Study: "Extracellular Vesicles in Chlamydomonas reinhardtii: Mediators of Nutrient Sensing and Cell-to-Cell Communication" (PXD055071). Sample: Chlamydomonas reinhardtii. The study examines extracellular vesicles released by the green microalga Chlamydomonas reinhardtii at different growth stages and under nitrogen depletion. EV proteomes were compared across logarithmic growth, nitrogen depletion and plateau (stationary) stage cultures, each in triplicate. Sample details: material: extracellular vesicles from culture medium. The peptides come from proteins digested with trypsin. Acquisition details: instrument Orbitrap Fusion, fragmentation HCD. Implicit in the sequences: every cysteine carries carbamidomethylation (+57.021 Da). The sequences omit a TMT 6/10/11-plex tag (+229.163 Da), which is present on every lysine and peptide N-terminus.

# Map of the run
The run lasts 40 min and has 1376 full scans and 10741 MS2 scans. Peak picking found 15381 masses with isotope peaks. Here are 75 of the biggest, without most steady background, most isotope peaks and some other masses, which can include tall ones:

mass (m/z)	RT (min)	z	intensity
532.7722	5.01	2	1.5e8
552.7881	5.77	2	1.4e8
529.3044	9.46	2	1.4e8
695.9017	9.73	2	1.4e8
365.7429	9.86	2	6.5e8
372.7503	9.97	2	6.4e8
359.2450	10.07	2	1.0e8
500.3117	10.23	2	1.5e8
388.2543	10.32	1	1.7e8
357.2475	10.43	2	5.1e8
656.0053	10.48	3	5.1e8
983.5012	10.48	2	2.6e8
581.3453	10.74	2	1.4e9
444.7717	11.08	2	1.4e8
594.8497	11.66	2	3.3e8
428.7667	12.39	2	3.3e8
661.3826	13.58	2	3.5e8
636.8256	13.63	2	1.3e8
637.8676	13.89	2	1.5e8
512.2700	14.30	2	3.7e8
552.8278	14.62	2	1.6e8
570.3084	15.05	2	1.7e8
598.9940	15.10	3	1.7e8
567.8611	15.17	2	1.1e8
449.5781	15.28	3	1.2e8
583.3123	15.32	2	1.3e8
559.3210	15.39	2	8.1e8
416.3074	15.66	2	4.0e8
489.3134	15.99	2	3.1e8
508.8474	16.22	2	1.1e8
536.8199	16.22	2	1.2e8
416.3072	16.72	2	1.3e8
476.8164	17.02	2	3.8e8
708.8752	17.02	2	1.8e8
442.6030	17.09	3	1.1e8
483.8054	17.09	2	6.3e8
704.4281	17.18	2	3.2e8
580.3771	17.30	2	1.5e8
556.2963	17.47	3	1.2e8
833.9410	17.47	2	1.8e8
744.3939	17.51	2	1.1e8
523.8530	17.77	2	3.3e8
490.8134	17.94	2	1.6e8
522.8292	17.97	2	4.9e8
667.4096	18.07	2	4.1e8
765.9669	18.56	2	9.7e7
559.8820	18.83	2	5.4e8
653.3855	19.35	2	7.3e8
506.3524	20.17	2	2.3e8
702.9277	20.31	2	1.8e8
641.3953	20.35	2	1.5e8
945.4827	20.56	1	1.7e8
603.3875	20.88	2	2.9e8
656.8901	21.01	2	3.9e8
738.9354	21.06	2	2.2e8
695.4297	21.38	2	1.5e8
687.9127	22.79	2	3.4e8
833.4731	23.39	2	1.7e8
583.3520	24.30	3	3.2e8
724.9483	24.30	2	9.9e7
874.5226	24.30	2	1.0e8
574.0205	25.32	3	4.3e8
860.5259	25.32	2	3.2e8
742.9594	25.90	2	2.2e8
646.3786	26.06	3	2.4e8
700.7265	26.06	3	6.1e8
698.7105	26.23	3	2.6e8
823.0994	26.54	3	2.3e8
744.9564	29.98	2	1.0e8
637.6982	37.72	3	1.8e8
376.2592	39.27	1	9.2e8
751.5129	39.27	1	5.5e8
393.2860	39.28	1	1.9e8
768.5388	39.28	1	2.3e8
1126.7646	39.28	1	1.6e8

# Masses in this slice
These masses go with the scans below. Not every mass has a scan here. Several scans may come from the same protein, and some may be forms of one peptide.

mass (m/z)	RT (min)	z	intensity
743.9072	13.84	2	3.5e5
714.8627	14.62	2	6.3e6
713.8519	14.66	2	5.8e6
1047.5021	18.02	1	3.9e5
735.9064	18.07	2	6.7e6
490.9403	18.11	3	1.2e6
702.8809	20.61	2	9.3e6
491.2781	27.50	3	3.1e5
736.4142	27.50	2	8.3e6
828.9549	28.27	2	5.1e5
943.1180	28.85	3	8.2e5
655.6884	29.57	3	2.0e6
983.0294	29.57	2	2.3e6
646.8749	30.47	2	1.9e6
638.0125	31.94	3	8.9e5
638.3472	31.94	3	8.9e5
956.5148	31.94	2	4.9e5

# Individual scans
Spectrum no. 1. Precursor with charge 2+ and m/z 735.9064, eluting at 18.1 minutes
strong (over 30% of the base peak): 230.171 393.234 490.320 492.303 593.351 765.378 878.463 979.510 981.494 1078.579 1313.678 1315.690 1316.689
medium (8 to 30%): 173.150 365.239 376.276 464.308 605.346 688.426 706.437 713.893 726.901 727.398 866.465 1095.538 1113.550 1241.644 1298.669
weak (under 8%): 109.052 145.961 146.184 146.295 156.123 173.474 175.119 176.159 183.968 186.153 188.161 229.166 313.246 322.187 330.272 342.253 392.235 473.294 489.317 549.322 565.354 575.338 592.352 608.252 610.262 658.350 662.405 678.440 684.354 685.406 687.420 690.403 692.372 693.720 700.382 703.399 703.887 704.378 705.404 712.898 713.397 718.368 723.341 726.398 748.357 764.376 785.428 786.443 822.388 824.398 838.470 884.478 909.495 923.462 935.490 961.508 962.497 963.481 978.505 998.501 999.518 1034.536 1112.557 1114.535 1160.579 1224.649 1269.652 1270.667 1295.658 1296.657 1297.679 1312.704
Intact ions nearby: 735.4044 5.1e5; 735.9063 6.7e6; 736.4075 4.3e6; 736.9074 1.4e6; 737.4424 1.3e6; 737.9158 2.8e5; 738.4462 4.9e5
Proposed sequence: YVTICDNK, 0.99
Protein: Chitinase (CHLRE_10g458350v5, A0A2K3DBP7)
Fragment matches: 230.171 tag ion; 365.239 a1+; 376.276 y1+; 393.234 b1+; 464.308 a2+; 473.294 y2-NH3+; 490.320 y2+; 492.303 b2+; 565.354 a3+; 575.338 b3-H2O+; 593.351 b3+; 605.346 y3+; 678.440 a4+; 688.426 b4-H2O+; 706.437 b4+; 726.901 precursor-H2O++; 727.398 precursor-NH3++; 748.357 y4-NH3+; 765.378 y4+; 838.470 a5+; 866.465 b5+; 878.463 y5+; 961.508 y6-H2O+; 963.481 b6-H2O+; 979.510 y6+; 981.494 b6+; 1078.579 y7+; 1095.538 b7+

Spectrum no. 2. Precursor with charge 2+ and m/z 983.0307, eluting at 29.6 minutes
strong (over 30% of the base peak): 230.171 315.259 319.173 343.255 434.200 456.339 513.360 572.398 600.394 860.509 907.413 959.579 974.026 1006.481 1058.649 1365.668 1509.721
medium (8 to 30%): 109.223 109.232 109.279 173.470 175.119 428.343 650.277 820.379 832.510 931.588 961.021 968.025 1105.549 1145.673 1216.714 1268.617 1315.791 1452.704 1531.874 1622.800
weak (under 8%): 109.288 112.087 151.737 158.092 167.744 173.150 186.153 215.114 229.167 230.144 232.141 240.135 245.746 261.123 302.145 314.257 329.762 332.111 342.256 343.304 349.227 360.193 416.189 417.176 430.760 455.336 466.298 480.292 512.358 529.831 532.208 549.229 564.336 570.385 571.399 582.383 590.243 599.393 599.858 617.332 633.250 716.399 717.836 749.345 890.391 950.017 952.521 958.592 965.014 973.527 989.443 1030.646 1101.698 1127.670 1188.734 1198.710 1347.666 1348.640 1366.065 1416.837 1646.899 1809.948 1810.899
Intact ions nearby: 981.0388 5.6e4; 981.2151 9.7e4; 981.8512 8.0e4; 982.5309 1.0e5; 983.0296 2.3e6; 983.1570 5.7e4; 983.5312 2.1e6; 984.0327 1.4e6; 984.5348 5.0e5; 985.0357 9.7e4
Proposed sequence: LLGSPYVVSAVTDDSGR, 0.99
Protein: Chitinase (CHLRE_10g458350v5, A0A2K3DBP7)
Fragment matches: 112.087 R-NH3 immonium; 158.092 y1-NH3+; 175.119 y1+; 215.114 y2-NH3+; 230.171 tag ion; 232.141 y2+; 261.123 int PY; 302.145 y3-NH3+; 315.259 a1+; 319.173 y3+; 332.111 int TDD; 343.255 b1+; 360.193 int PYV; 416.189 y4-H2O+; 417.176 y4-NH3+; 428.343 a2+; 434.200 y4+; 456.339 b2+; 513.360 b3+; 532.208 y5-NH3+; 549.229 y5+; 572.398 a4+; 582.383 b4-H2O+; 600.394 b4+; 617.332 int PYVVSA; 633.250 y6-NH3+; 650.277 y6+; 749.345 y7+; 820.379 y8+; 832.510 a6+; 860.509 b6+; 890.391 y9-NH3+; 907.413 y9+; 931.588 a7+; 959.579 b7+; 974.026 precursor-H2O++; 989.443 y10-NH3+; 1006.481 y10+; 1030.646 a8+; 1058.649 b8+; 1105.549 y11+; 1127.670 b9-H2O+; 1145.673 b9+; 1198.710 b10-H2O+; 1216.714 b10+; 1268.617 y12+; 1315.791 b11+; 1347.666 y13-H2O+; 1348.640 y13-NH3+; 1365.668 y13+; 1416.837 b12+; 1452.704 y14+; 1509.721 y15+; 1531.874 b13+; 1622.800 y16+; 1646.899 b14+

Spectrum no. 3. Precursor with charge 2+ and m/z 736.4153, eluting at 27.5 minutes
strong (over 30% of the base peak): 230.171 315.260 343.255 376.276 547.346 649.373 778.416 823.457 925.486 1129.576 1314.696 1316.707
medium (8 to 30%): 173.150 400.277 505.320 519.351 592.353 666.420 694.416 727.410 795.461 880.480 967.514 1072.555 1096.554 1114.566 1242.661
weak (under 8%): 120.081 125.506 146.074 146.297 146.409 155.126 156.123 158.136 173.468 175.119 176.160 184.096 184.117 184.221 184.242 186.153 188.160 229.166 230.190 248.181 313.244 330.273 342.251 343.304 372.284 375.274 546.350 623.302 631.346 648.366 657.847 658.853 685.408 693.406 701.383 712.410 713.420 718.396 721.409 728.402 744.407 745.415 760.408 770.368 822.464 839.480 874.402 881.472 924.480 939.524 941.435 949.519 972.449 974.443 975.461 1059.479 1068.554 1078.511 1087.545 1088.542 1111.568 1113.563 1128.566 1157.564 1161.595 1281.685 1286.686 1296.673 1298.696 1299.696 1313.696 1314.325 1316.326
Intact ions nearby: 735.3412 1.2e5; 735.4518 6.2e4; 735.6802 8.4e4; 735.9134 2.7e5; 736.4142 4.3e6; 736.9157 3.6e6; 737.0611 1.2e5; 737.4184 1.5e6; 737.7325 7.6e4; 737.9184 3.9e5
Proposed sequence: LGFFEGSEK, 0.99
Protein: Chitinase (CHLRE_10g458350v5, A0A2K3DBP7)
Fragment matches: 120.081 F immonium; 230.171 tag ion; 315.260 a1+; 343.255 b1+; 372.284 a2+; 376.276 y1+; 400.277 b2+; 505.320 y2+; 519.351 a3+; 547.346 b3+; 592.353 y3+; 649.373 y4+; 666.420 a4+; 694.416 b4+; 727.410 precursor-H2O++; 760.408 y5-H2O+; 778.416 y5+; 795.461 a5+; 823.457 b5+; 880.480 b6+; 925.486 y6+; 967.514 b7+; 1068.554 a8+; 1072.555 y7+; 1096.554 b8+; 1111.568 y8-H2O+; 1129.576 y8+

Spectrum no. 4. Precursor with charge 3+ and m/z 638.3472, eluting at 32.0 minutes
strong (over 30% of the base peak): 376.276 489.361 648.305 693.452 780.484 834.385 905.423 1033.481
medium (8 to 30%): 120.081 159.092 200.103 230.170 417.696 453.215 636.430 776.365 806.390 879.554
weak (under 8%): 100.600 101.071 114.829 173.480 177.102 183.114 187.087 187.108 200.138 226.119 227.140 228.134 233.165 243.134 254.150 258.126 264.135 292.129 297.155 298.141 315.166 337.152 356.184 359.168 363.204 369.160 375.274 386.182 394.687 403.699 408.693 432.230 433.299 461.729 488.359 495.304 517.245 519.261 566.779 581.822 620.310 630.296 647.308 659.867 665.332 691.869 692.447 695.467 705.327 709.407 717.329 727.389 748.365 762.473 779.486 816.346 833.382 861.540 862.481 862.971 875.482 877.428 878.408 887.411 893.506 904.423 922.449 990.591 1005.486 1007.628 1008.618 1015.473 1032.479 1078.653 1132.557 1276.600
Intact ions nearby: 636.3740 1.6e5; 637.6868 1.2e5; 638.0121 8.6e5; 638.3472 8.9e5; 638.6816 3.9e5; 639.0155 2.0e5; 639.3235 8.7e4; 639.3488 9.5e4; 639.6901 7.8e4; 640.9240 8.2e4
Proposed sequence: SDSEWAQVSGFLK picked at isotope +1, 0.99
Protein: Chitinase (CHLRE_10g458350v5, A0A2K3DBP7)
Fragment matches: 101.071 Q immonium; 120.081 F immonium; 159.092 W immonium; 187.108 int VS; 200.103 int AQ; 200.138 int QV-CO; 228.134 int QV; 230.170 tag ion; 258.126 int WA; 292.129 int SGF; 297.155 int QVS-H2O; 315.166 int QVS; 376.276 y1+; 386.182 int WAQ; 432.230 b2+; 489.361 y2+; 495.304 y7-H2O++; 519.261 b3+; 620.310 a4+; 630.296 b4-H2O+; 636.430 y3+; 648.305 b4+; 693.452 y4+; 762.473 y5-H2O+; 780.484 y5+; 806.390 a5+; 834.385 b5+; 861.540 y6-H2O+; 877.428 a6+; 879.554 y6+; 887.411 b6-H2O+; 905.423 b6+; 990.591 y7-NH3+; 1005.486 a7+; 1015.473 b7-H2O+; 1033.481 b7+; 1078.653 y8+; 1132.557 b8+; 1276.600 b10+

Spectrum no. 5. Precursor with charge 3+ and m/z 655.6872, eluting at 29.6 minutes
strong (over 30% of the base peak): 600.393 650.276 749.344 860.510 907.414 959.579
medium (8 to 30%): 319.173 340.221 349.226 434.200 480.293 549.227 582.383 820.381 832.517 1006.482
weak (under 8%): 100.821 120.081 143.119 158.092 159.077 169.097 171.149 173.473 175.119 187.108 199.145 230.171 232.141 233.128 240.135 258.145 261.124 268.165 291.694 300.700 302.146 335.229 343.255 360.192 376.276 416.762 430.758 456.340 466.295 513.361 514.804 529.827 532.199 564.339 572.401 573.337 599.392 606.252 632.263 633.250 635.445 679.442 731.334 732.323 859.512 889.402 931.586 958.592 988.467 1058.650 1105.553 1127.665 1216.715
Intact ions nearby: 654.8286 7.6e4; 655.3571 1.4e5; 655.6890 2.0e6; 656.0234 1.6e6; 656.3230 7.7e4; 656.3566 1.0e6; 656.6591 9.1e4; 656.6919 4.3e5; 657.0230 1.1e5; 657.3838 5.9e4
Same neutral mass as scan 2, at another charge and at about the same time. The peaks in common include that scan's y4+, y5+, y6+, y7+, y8+, y9+, y10+ and y11+.
Proposed sequence: LLGSPYVVSAVTDDSGR, 0.99
Protein: Chitinase (CHLRE_10g458350v5, A0A2K3DBP7)
Fragment matches: 158.092 y1-NH3+; 159.077 int SA; 169.097 int VS-H2O; 171.149 int VV-CO; 175.119 y1+; 187.108 int VS; 199.145 int VV; 230.171 tag ion; 232.141 y2+; 233.128 int PY-CO; 240.135 int LGS-H2O; 258.145 int LGS; 261.124 int PY; 302.146 y3-NH3+; 319.173 y3+; 343.255 b1+; 360.192 int PYV; 434.200 y4+; 456.340 b2+; 513.361 b3+; 532.199 y5-NH3+; 549.227 y5+; 572.401 a4+; 582.383 b4-H2O+; 600.393 b4+; 632.263 y6-H2O+; 633.250 y6-NH3+; 650.276 y6+; 679.442 b5-H2O+; 731.334 y7-H2O+; 732.323 y7-NH3+; 749.344 y7+; 820.381 y8+; 832.517 a6+; 860.510 b6+; 889.402 y9-H2O+; 907.414 y9+; 931.586 a7+; 959.579 b7+; 988.467 y10-H2O+; 1006.482 y10+; 1058.650 b8+; 1105.553 y11+; 1127.665 b9-H2O+; 1216.715 b10+

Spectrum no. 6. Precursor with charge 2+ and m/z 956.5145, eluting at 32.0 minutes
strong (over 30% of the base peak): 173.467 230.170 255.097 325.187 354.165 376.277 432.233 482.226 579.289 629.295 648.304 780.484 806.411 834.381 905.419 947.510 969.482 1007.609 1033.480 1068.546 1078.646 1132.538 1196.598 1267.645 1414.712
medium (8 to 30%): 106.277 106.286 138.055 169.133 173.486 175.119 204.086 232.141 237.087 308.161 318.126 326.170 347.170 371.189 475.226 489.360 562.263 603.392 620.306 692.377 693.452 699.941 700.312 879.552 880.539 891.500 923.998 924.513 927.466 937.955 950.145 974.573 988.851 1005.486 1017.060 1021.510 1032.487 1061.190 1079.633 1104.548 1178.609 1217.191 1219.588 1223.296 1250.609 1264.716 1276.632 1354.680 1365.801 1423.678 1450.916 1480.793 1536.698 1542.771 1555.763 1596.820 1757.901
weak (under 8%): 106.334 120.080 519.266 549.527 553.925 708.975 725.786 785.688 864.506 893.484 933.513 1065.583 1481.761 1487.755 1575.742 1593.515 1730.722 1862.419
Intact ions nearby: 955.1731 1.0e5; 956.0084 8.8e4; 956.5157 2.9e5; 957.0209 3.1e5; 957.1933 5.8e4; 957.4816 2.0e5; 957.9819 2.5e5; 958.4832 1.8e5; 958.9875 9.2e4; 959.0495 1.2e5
Proposed sequence: SDSEWAQVSGFLK, 0.99
Protein: Chitinase (CHLRE_10g458350v5, A0A2K3DBP7)
Fragment matches: 120.080 F immonium; 230.170 tag ion; 376.277 y1+; 432.233 b2+; 489.360 y2+; 519.266 b3+; 620.306 a4+; 648.304 b4+; 693.452 y4+; 780.484 y5+; 834.381 b5+; 879.552 y6+; 905.419 b6+; 947.510 precursor-H2O++; 1005.486 a7+; 1007.609 y7+; 1033.480 b7+; 1078.646 y8+; 1104.548 a8+; 1132.538 b8+; 1219.588 b9+; 1264.716 y9+; 1423.678 b11+; 1480.793 y11+

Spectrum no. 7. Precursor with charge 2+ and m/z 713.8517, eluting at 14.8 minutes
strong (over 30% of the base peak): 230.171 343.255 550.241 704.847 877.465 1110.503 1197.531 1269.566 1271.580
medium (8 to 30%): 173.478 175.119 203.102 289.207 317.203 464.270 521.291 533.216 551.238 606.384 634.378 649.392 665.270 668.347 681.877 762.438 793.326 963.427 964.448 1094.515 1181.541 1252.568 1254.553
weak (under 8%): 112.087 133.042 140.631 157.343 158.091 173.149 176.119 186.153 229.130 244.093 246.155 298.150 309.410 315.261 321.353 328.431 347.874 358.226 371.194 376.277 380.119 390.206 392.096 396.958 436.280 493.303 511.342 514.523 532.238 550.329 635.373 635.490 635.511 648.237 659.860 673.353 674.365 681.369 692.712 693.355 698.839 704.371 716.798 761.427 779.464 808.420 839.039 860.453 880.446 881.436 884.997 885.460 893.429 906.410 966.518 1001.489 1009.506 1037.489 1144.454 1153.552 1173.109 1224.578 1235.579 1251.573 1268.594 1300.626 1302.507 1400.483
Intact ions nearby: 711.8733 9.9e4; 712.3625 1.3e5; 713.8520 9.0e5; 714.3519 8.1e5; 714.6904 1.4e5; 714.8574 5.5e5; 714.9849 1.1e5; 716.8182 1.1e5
Proposed sequence: SFGLQDCGSAR, 0.99
Protein: Chitinase (CHLRE_10g458350v5, A0A2K3DBP7)
Fragment matches: 112.087 R-NH3 immonium; 133.042 C(cam) immonium; 158.091 y1-NH3+; 175.119 y1+; 229.130 y2-NH3+; 230.171 tag ion; 244.093 int QD; 246.155 y2+; 289.207 a1+; 317.203 b1+; 390.206 y4+; 436.280 a2+; 464.270 b2+; 493.303 a3+; 521.291 b3+; 532.238 y5-H2O+; 533.216 y5-NH3+; 550.241 y5+; 606.384 a4+; 634.378 b4+; 648.237 y6-NH3+; 665.270 y6+; 704.847 precursor-H2O++; 762.438 b5+; 793.326 y7+; 877.465 b6+; 906.410 y8+; 963.427 y9+; 1037.489 b7+; 1094.515 b8+; 1110.503 y10+; 1153.552 a9+; 1181.541 b9+; 1235.579 b10-NH3+; 1252.568 b10+

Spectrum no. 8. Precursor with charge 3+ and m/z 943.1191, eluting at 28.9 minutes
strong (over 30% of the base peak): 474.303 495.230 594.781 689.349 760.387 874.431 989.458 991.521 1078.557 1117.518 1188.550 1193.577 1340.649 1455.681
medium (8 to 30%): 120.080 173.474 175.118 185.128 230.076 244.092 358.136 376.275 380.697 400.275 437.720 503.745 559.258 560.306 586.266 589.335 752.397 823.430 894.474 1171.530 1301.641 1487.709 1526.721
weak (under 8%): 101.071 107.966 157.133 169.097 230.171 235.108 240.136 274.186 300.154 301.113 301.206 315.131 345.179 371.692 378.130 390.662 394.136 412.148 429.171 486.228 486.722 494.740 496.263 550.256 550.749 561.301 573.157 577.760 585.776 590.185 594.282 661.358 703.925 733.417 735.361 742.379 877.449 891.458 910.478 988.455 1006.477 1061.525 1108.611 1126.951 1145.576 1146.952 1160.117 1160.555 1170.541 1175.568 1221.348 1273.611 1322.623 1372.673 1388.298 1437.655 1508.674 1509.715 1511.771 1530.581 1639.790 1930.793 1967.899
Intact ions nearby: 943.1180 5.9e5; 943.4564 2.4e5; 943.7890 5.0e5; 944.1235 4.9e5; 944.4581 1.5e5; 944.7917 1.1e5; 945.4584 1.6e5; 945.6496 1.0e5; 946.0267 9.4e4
Proposed sequence: AVCEANDQALADFDSPAAYDTVVR, 0.99
Protein: Chitinase (CHLRE_10g458350v5, A0A2K3DBP7)
Fragment matches: 101.071 Q immonium; 120.080 F immonium; 157.133 int AL-CO; 169.097 int PA; 175.118 y1+; 185.128 int AL; 230.076 int ND; 230.171 tag ion; 235.108 int AY; 240.136 int PAA; 244.092 int DQ; 274.186 y2+; 300.154 int LAD; 301.113 int AND; 301.206 b1+; 315.131 int EAN; 358.136 int NDQ; 378.130 int DFD; 400.275 b2+; 429.171 int ANDQ; 474.303 y4+; 496.263 y9++; 560.306 b3+; 589.335 y5+; 661.358 a4+; 689.349 b4+; 735.361 y6-NH3+; 742.379 b5-H2O+; 752.397 y6+; 760.387 b5+; 823.430 y7+; 874.431 b6+; 877.449 y8-NH3+; 894.474 y8+; 989.458 b7+; 991.521 y9+; 1061.525 y10-NH3+; 1078.557 y10+; 1117.518 b8+; 1160.555 a9+; 1170.541 b9-H2O+; 1171.530 b9-NH3+; 1175.568 y11-H2O+; 1188.550 b9+; 1193.577 y11+; 1301.641 b10+; 1322.623 y12-H2O+; 1340.649 y12+; 1372.673 b11+; 1437.655 y13-H2O+; 1455.681 y13+; 1487.709 b12+; 1526.721 y14+; 1639.790 y15+

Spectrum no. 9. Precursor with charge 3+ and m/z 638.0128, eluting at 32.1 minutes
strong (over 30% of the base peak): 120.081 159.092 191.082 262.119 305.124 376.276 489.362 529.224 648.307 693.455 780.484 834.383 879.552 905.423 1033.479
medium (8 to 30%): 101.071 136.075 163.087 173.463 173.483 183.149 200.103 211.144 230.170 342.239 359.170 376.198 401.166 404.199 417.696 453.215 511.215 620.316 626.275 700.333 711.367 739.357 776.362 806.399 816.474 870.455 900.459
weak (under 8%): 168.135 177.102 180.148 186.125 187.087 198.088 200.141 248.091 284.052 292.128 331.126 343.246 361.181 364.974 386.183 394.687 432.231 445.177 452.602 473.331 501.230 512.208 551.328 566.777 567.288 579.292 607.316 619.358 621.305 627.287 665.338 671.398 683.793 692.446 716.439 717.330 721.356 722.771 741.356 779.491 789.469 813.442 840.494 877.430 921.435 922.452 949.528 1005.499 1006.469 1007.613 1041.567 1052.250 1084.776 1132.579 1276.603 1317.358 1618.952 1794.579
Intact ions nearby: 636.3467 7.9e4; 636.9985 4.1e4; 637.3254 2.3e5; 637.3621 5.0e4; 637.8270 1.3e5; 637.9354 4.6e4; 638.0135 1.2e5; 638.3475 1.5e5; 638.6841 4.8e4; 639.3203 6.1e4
Same neutral mass as scan 6, in a different charge state and at about the same time. Shared peaks include that scan's b6+, b7+, y1+, y2+, y4+, y5+, y6+ and y7+.
Proposed sequence: SDSEWAQVSGFLK, 0.99
Protein: Chitinase (CHLRE_10g458350v5, A0A2K3DBP7)
Fragment matches: 101.071 Q immonium; 120.081 F immonium; 159.092 W immonium; 200.103 int AQ; 230.170 tag ion; 292.128 int SGF; 376.276 y1+; 386.183 int WAQ; 432.231 b2+; 489.362 y2+; 648.307 b4+; 693.455 y4+; 780.484 y5+; 834.383 b5+; 877.430 a6+; 879.552 y6+; 905.423 b6+; 1007.613 y7+; 1033.479 b7+; 1276.603 b10+

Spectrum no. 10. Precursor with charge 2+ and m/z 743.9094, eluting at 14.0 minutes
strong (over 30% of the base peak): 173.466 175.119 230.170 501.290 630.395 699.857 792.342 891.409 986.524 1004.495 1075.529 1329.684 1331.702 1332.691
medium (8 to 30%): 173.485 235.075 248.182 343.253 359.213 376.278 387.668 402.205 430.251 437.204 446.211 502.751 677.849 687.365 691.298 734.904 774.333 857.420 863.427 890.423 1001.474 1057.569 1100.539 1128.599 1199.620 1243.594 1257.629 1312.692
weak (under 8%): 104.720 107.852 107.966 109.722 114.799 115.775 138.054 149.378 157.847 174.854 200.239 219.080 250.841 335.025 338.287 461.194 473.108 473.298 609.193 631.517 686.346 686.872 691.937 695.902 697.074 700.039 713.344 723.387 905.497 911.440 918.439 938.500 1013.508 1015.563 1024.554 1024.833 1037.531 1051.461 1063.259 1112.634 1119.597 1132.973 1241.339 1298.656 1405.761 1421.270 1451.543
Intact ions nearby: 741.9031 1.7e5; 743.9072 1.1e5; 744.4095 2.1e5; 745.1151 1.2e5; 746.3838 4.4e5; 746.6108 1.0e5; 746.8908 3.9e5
Proposed sequence: EAAPGSDSGVVLR, 0.85
Protein: Uncharacterized protein (CHLRE_03g143847v5, A8J389)
Fragment matches: 175.119 y1+; 230.170 tag ion; 359.213 b1+; 430.251 b2+; 473.298 a3+; 501.290 b3+; 630.395 y6+; 734.904 precursor-H2O++; 857.420 b7+; 986.524 y10+; 1001.474 b9+; 1057.569 y11+; 1100.539 b10+; 1128.599 y12+; 1199.620 b11+; 1312.692 b12+

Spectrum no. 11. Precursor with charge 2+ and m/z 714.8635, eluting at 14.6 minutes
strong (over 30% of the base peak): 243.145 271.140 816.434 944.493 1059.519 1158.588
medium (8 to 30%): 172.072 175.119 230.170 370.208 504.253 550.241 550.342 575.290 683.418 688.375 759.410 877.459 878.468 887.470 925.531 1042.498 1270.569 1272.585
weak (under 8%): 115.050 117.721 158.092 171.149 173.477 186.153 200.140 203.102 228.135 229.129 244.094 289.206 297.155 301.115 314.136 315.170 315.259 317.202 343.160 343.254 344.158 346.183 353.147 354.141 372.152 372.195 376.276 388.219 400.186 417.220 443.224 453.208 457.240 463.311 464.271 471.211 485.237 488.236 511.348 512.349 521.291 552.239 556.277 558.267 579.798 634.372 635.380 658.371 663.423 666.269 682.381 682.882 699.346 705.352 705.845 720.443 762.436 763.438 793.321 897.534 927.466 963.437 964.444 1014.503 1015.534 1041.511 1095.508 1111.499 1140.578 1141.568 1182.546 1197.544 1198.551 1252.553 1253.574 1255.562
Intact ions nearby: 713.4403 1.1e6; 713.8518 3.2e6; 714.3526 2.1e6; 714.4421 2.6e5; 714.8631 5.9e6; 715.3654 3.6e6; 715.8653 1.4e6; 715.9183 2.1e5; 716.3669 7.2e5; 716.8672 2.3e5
Proposed sequence: SFGLQDCGSAR picked at isotope +2, 0.50
Protein: Chitinase (CHLRE_10g458350v5, A0A2K3DBP7), if the peptide is right
Fragment matches: 158.092 y1-NH3+; 175.119 y1+; 229.129 y2-NH3+; 230.170 tag ion; 289.206 a1+; 317.202 b1+; 372.195 y4-H2O+; 464.271 b2+; 521.291 b3+; 550.241 y5+; 634.372 b4+; 635.380 b4+ isotope; 762.436 b5+; 763.438 b5+ isotope; 793.321 y7+; 877.459 b6+; 878.468 b6+ isotope; 963.437 y9+; 964.444 y9+ isotope

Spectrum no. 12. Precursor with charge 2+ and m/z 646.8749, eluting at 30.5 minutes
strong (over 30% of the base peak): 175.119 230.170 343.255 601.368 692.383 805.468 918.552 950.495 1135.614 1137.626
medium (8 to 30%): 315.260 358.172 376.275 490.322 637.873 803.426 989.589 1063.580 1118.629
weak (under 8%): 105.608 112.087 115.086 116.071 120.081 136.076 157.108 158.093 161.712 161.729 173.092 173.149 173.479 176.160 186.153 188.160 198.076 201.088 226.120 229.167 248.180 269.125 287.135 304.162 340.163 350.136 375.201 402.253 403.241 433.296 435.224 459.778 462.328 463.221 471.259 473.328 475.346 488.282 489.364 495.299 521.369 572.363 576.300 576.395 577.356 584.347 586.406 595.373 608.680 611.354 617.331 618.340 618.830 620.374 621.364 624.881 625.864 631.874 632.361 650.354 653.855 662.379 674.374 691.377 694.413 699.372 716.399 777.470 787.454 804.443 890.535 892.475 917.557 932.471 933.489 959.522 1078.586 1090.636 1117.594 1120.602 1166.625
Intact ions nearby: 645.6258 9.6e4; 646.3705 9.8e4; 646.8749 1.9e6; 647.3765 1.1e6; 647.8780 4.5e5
Proposed sequence: LFSDIIAER, 0.99
Protein: Complex III subunit 9 (CHLRE_11g468950v5, A8JC51)
Fragment matches: 112.087 R-NH3 immonium; 120.081 F immonium; 157.108 y1-H2O+; 158.093 y1-NH3+; 173.092 int AE-CO; 175.119 y1+; 201.088 int AE; 230.170 tag ion; 287.135 y2-NH3+; 304.162 y2+; 315.260 a1+; 343.255 b1+; 350.136 int FSD; 358.172 y3-NH3+; 375.201 y3+; 462.328 a2+; 463.221 int FSDI; 471.259 y4-NH3+; 488.282 y4+; 490.322 b2+; 577.356 b3+; 584.347 y5-NH3+; 601.368 y5+; 637.873 precursor-H2O++; 674.374 b4-H2O+; 692.383 b4+; 699.372 y6-NH3+; 716.399 y6+; 777.470 a5+; 787.454 b5-H2O+; 803.426 y7+; 805.468 b5+; 918.552 b6+; 950.495 y8+; 989.589 b7+; 1090.636 a8+; 1118.629 b8+

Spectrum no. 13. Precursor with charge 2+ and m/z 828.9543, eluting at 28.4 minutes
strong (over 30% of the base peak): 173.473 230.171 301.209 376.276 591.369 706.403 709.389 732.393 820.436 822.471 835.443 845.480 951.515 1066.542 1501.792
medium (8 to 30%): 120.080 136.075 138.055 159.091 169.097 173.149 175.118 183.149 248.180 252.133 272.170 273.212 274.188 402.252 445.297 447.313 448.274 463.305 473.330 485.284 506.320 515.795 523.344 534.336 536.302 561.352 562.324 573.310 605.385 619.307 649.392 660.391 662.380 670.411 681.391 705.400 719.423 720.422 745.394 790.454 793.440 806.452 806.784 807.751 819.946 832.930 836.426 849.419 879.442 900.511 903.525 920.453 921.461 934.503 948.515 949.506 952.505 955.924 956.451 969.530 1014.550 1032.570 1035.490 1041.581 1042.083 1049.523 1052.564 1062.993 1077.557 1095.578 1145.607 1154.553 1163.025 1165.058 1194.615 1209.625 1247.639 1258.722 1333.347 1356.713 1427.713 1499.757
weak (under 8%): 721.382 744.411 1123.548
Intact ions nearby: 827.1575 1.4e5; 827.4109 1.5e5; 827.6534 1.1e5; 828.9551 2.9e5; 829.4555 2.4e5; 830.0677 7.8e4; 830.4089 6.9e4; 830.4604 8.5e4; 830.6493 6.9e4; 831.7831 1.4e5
Proposed sequence: AFNFLEN[Deamidated]GASK, 0.99
Protein: Chitinase (CHLRE_10g458350v5, A0A2K3DBP7)
Fragment matches: 120.080 F immonium; 230.171 tag ion; 273.212 a1+; 301.209 b1+; 376.276 y1+; 445.297 y2-H2O+; 448.274 b2+; 463.305 y2+; 534.336 y3+; 562.324 b3+; 591.369 y4+; 681.391 a4+; 706.403 y5+; 709.389 b4+; 819.946 precursor-H2O++; 820.436 precursor-NH3++; 822.471 b5+; 835.443 y6+; 934.503 b6-NH3+; 948.515 y7+; 951.515 b6+; 1049.523 b7-NH3+; 1066.542 b7+; 1077.557 y8-H2O+; 1095.578 y8+; 1123.548 b8+; 1194.615 b9+; 1209.625 y9+; 1356.713 y10+

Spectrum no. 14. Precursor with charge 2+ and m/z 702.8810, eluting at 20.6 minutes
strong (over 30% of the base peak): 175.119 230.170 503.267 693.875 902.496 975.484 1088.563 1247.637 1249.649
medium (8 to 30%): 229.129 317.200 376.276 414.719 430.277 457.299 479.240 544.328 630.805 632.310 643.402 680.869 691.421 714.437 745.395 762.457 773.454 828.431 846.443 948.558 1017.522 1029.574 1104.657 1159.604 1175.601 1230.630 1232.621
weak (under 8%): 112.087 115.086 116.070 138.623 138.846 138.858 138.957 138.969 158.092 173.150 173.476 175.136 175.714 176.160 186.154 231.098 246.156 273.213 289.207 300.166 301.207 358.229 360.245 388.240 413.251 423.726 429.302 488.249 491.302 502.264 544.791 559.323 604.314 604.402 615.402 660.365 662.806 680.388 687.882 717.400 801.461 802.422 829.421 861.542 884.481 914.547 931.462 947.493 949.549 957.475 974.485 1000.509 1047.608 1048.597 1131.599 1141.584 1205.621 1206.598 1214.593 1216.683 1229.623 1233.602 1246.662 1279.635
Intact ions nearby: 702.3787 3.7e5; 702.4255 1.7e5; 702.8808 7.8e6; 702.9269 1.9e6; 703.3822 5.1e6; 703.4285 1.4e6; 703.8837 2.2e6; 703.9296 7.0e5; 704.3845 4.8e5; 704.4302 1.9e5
Proposed sequence: SADELTELAAR, 0.99
Protein: Chitinase (CHLRE_10g458350v5, A0A2K3DBP7)
Fragment matches: 112.087 R-NH3 immonium; 158.092 y1-NH3+; 175.119 y1+; 229.129 y2-NH3+; 230.170 tag ion; 231.098 int TE; 246.156 y2+; 289.207 a1+; 300.166 y3-NH3+; 317.200 b1+; 360.245 a2+; 388.240 b2+; 413.251 y4-NH3+; 430.277 y4+; 503.267 b3+; 544.791 y10++; 559.323 y5+; 604.314 a4+; 632.310 b4+; 660.365 y6+; 693.875 precursor-H2O++; 717.400 a5+; 745.395 b5+; 773.454 y7+; 828.431 b6-H2O+; 846.443 b6+; 884.481 y8-H2O+; 902.496 y8+; 947.493 a7+; 957.475 b7-H2O+; 975.484 b7+; 1017.522 y9+; 1088.563 b8+; 1141.584 b9-H2O+; 1159.604 b9+; 1230.630 b10+
Probable co-eluting peptide: AGVSVASLDK (2+, m/z 702.93): 358.229 b2+; 376.276 y1+; 457.299 b3+; 491.302 y2+; 544.328 b4+; 643.402 b5+; 691.421 y4+; 714.437 b6+; 762.457 y5+; 914.547 b8+; 948.558 y7+; 1029.574 b9+

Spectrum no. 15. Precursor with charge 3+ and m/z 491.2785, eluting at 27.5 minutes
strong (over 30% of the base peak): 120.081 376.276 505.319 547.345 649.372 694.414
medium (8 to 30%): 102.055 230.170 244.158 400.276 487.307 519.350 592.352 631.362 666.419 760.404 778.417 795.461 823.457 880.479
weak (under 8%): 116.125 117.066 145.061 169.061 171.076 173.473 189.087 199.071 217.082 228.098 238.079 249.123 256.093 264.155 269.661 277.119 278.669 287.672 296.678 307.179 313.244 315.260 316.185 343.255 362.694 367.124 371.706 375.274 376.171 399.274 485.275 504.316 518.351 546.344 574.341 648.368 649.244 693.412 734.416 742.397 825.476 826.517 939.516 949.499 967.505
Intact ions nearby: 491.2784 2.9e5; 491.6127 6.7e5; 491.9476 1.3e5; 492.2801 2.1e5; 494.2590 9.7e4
The same neutral mass as scan 3, in a different charge state and at about the same time. Recurring here: scan 3's b5+, b6+, b7+, y1+, y2+, y3+, y4+ and y5+.
Proposed sequence: LGFFEGSEK, 0.99
Protein: Chitinase (CHLRE_10g458350v5, A0A2K3DBP7)
Fragment matches: 102.055 E immonium; 117.066 int GS-CO; 120.081 F immonium; 145.061 int GS; 189.087 int SE-CO; 199.071 int SE-H2O; 217.082 int SE; 230.170 tag ion; 244.158 y2-H2O++; 249.123 int FE-CO; 277.119 int FE; 287.672 y3-H2O++; 296.678 y3++; 315.260 a1+; 316.185 y4-H2O++; 343.255 b1+; 376.276 y1+; 400.276 b2+; 485.275 precursor-H2O+++; 487.307 y2-H2O+; 505.319 y2+; 519.350 a3+; 547.345 b3+; 574.341 y3-H2O+; 592.352 y3+; 631.362 y4-H2O+; 649.372 y4+; 666.419 a4+; 694.414 b4+; 760.404 y5-H2O+; 778.417 y5+; 795.461 a5+; 823.457 b5+; 880.479 b6+; 939.516 a7+; 949.499 b7-H2O+; 967.505 b7+

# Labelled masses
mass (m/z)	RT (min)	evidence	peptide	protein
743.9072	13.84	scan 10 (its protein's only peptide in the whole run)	EAAPGSDSGVVLR	Uncharacterized protein (A8J389) (rests on one peptide)
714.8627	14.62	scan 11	SFGLQDCGSAR picked at isotope +2 (uncertain)	Chitinase (A0A2K3DBP7), if the peptide is right
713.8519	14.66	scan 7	SFGLQDCGSAR	Chitinase (A0A2K3DBP7)
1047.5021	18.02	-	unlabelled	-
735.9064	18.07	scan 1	YVTICDNK	Chitinase (A0A2K3DBP7)
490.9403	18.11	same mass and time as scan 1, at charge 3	YVTICDNK	Chitinase (A0A2K3DBP7)
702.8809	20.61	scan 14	SADELTELAAR	Chitinase (A0A2K3DBP7)
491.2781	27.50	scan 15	LGFFEGSEK	Chitinase (A0A2K3DBP7)
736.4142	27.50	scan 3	LGFFEGSEK	Chitinase (A0A2K3DBP7)
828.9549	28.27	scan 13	AFNFLEN[Deamidated]GASK	Chitinase (A0A2K3DBP7)
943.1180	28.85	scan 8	AVCEANDQALADFDSPAAYDTVVR	Chitinase (A0A2K3DBP7)
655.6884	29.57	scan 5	LLGSPYVVSAVTDDSGR	Chitinase (A0A2K3DBP7)
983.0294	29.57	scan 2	LLGSPYVVSAVTDDSGR	Chitinase (A0A2K3DBP7)
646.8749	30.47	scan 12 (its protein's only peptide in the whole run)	LFSDIIAER	Complex III subunit 9 (A8JC51) (rests on one peptide)
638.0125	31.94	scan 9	SDSEWAQVSGFLK	Chitinase (A0A2K3DBP7)
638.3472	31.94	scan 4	SDSEWAQVSGFLK picked at isotope +1	Chitinase (A0A2K3DBP7)
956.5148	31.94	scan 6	SDSEWAQVSGFLK	Chitinase (A0A2K3DBP7)

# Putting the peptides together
- Scans 1, 2, 3, 4, 5, 6, 7, 8, 9, 13, 14 and 15: 8 peptides of Chitinase (CHLRE_10g458350v5, A0A2K3DBP7). These scans cover residues 5234-5244, 5891-5914, 5994-6004, 6059-6071, 6782-6798, 7389-7399, 7988-7996 and 8407-8414 of its 9051 residues. Scan 11 may belong here too.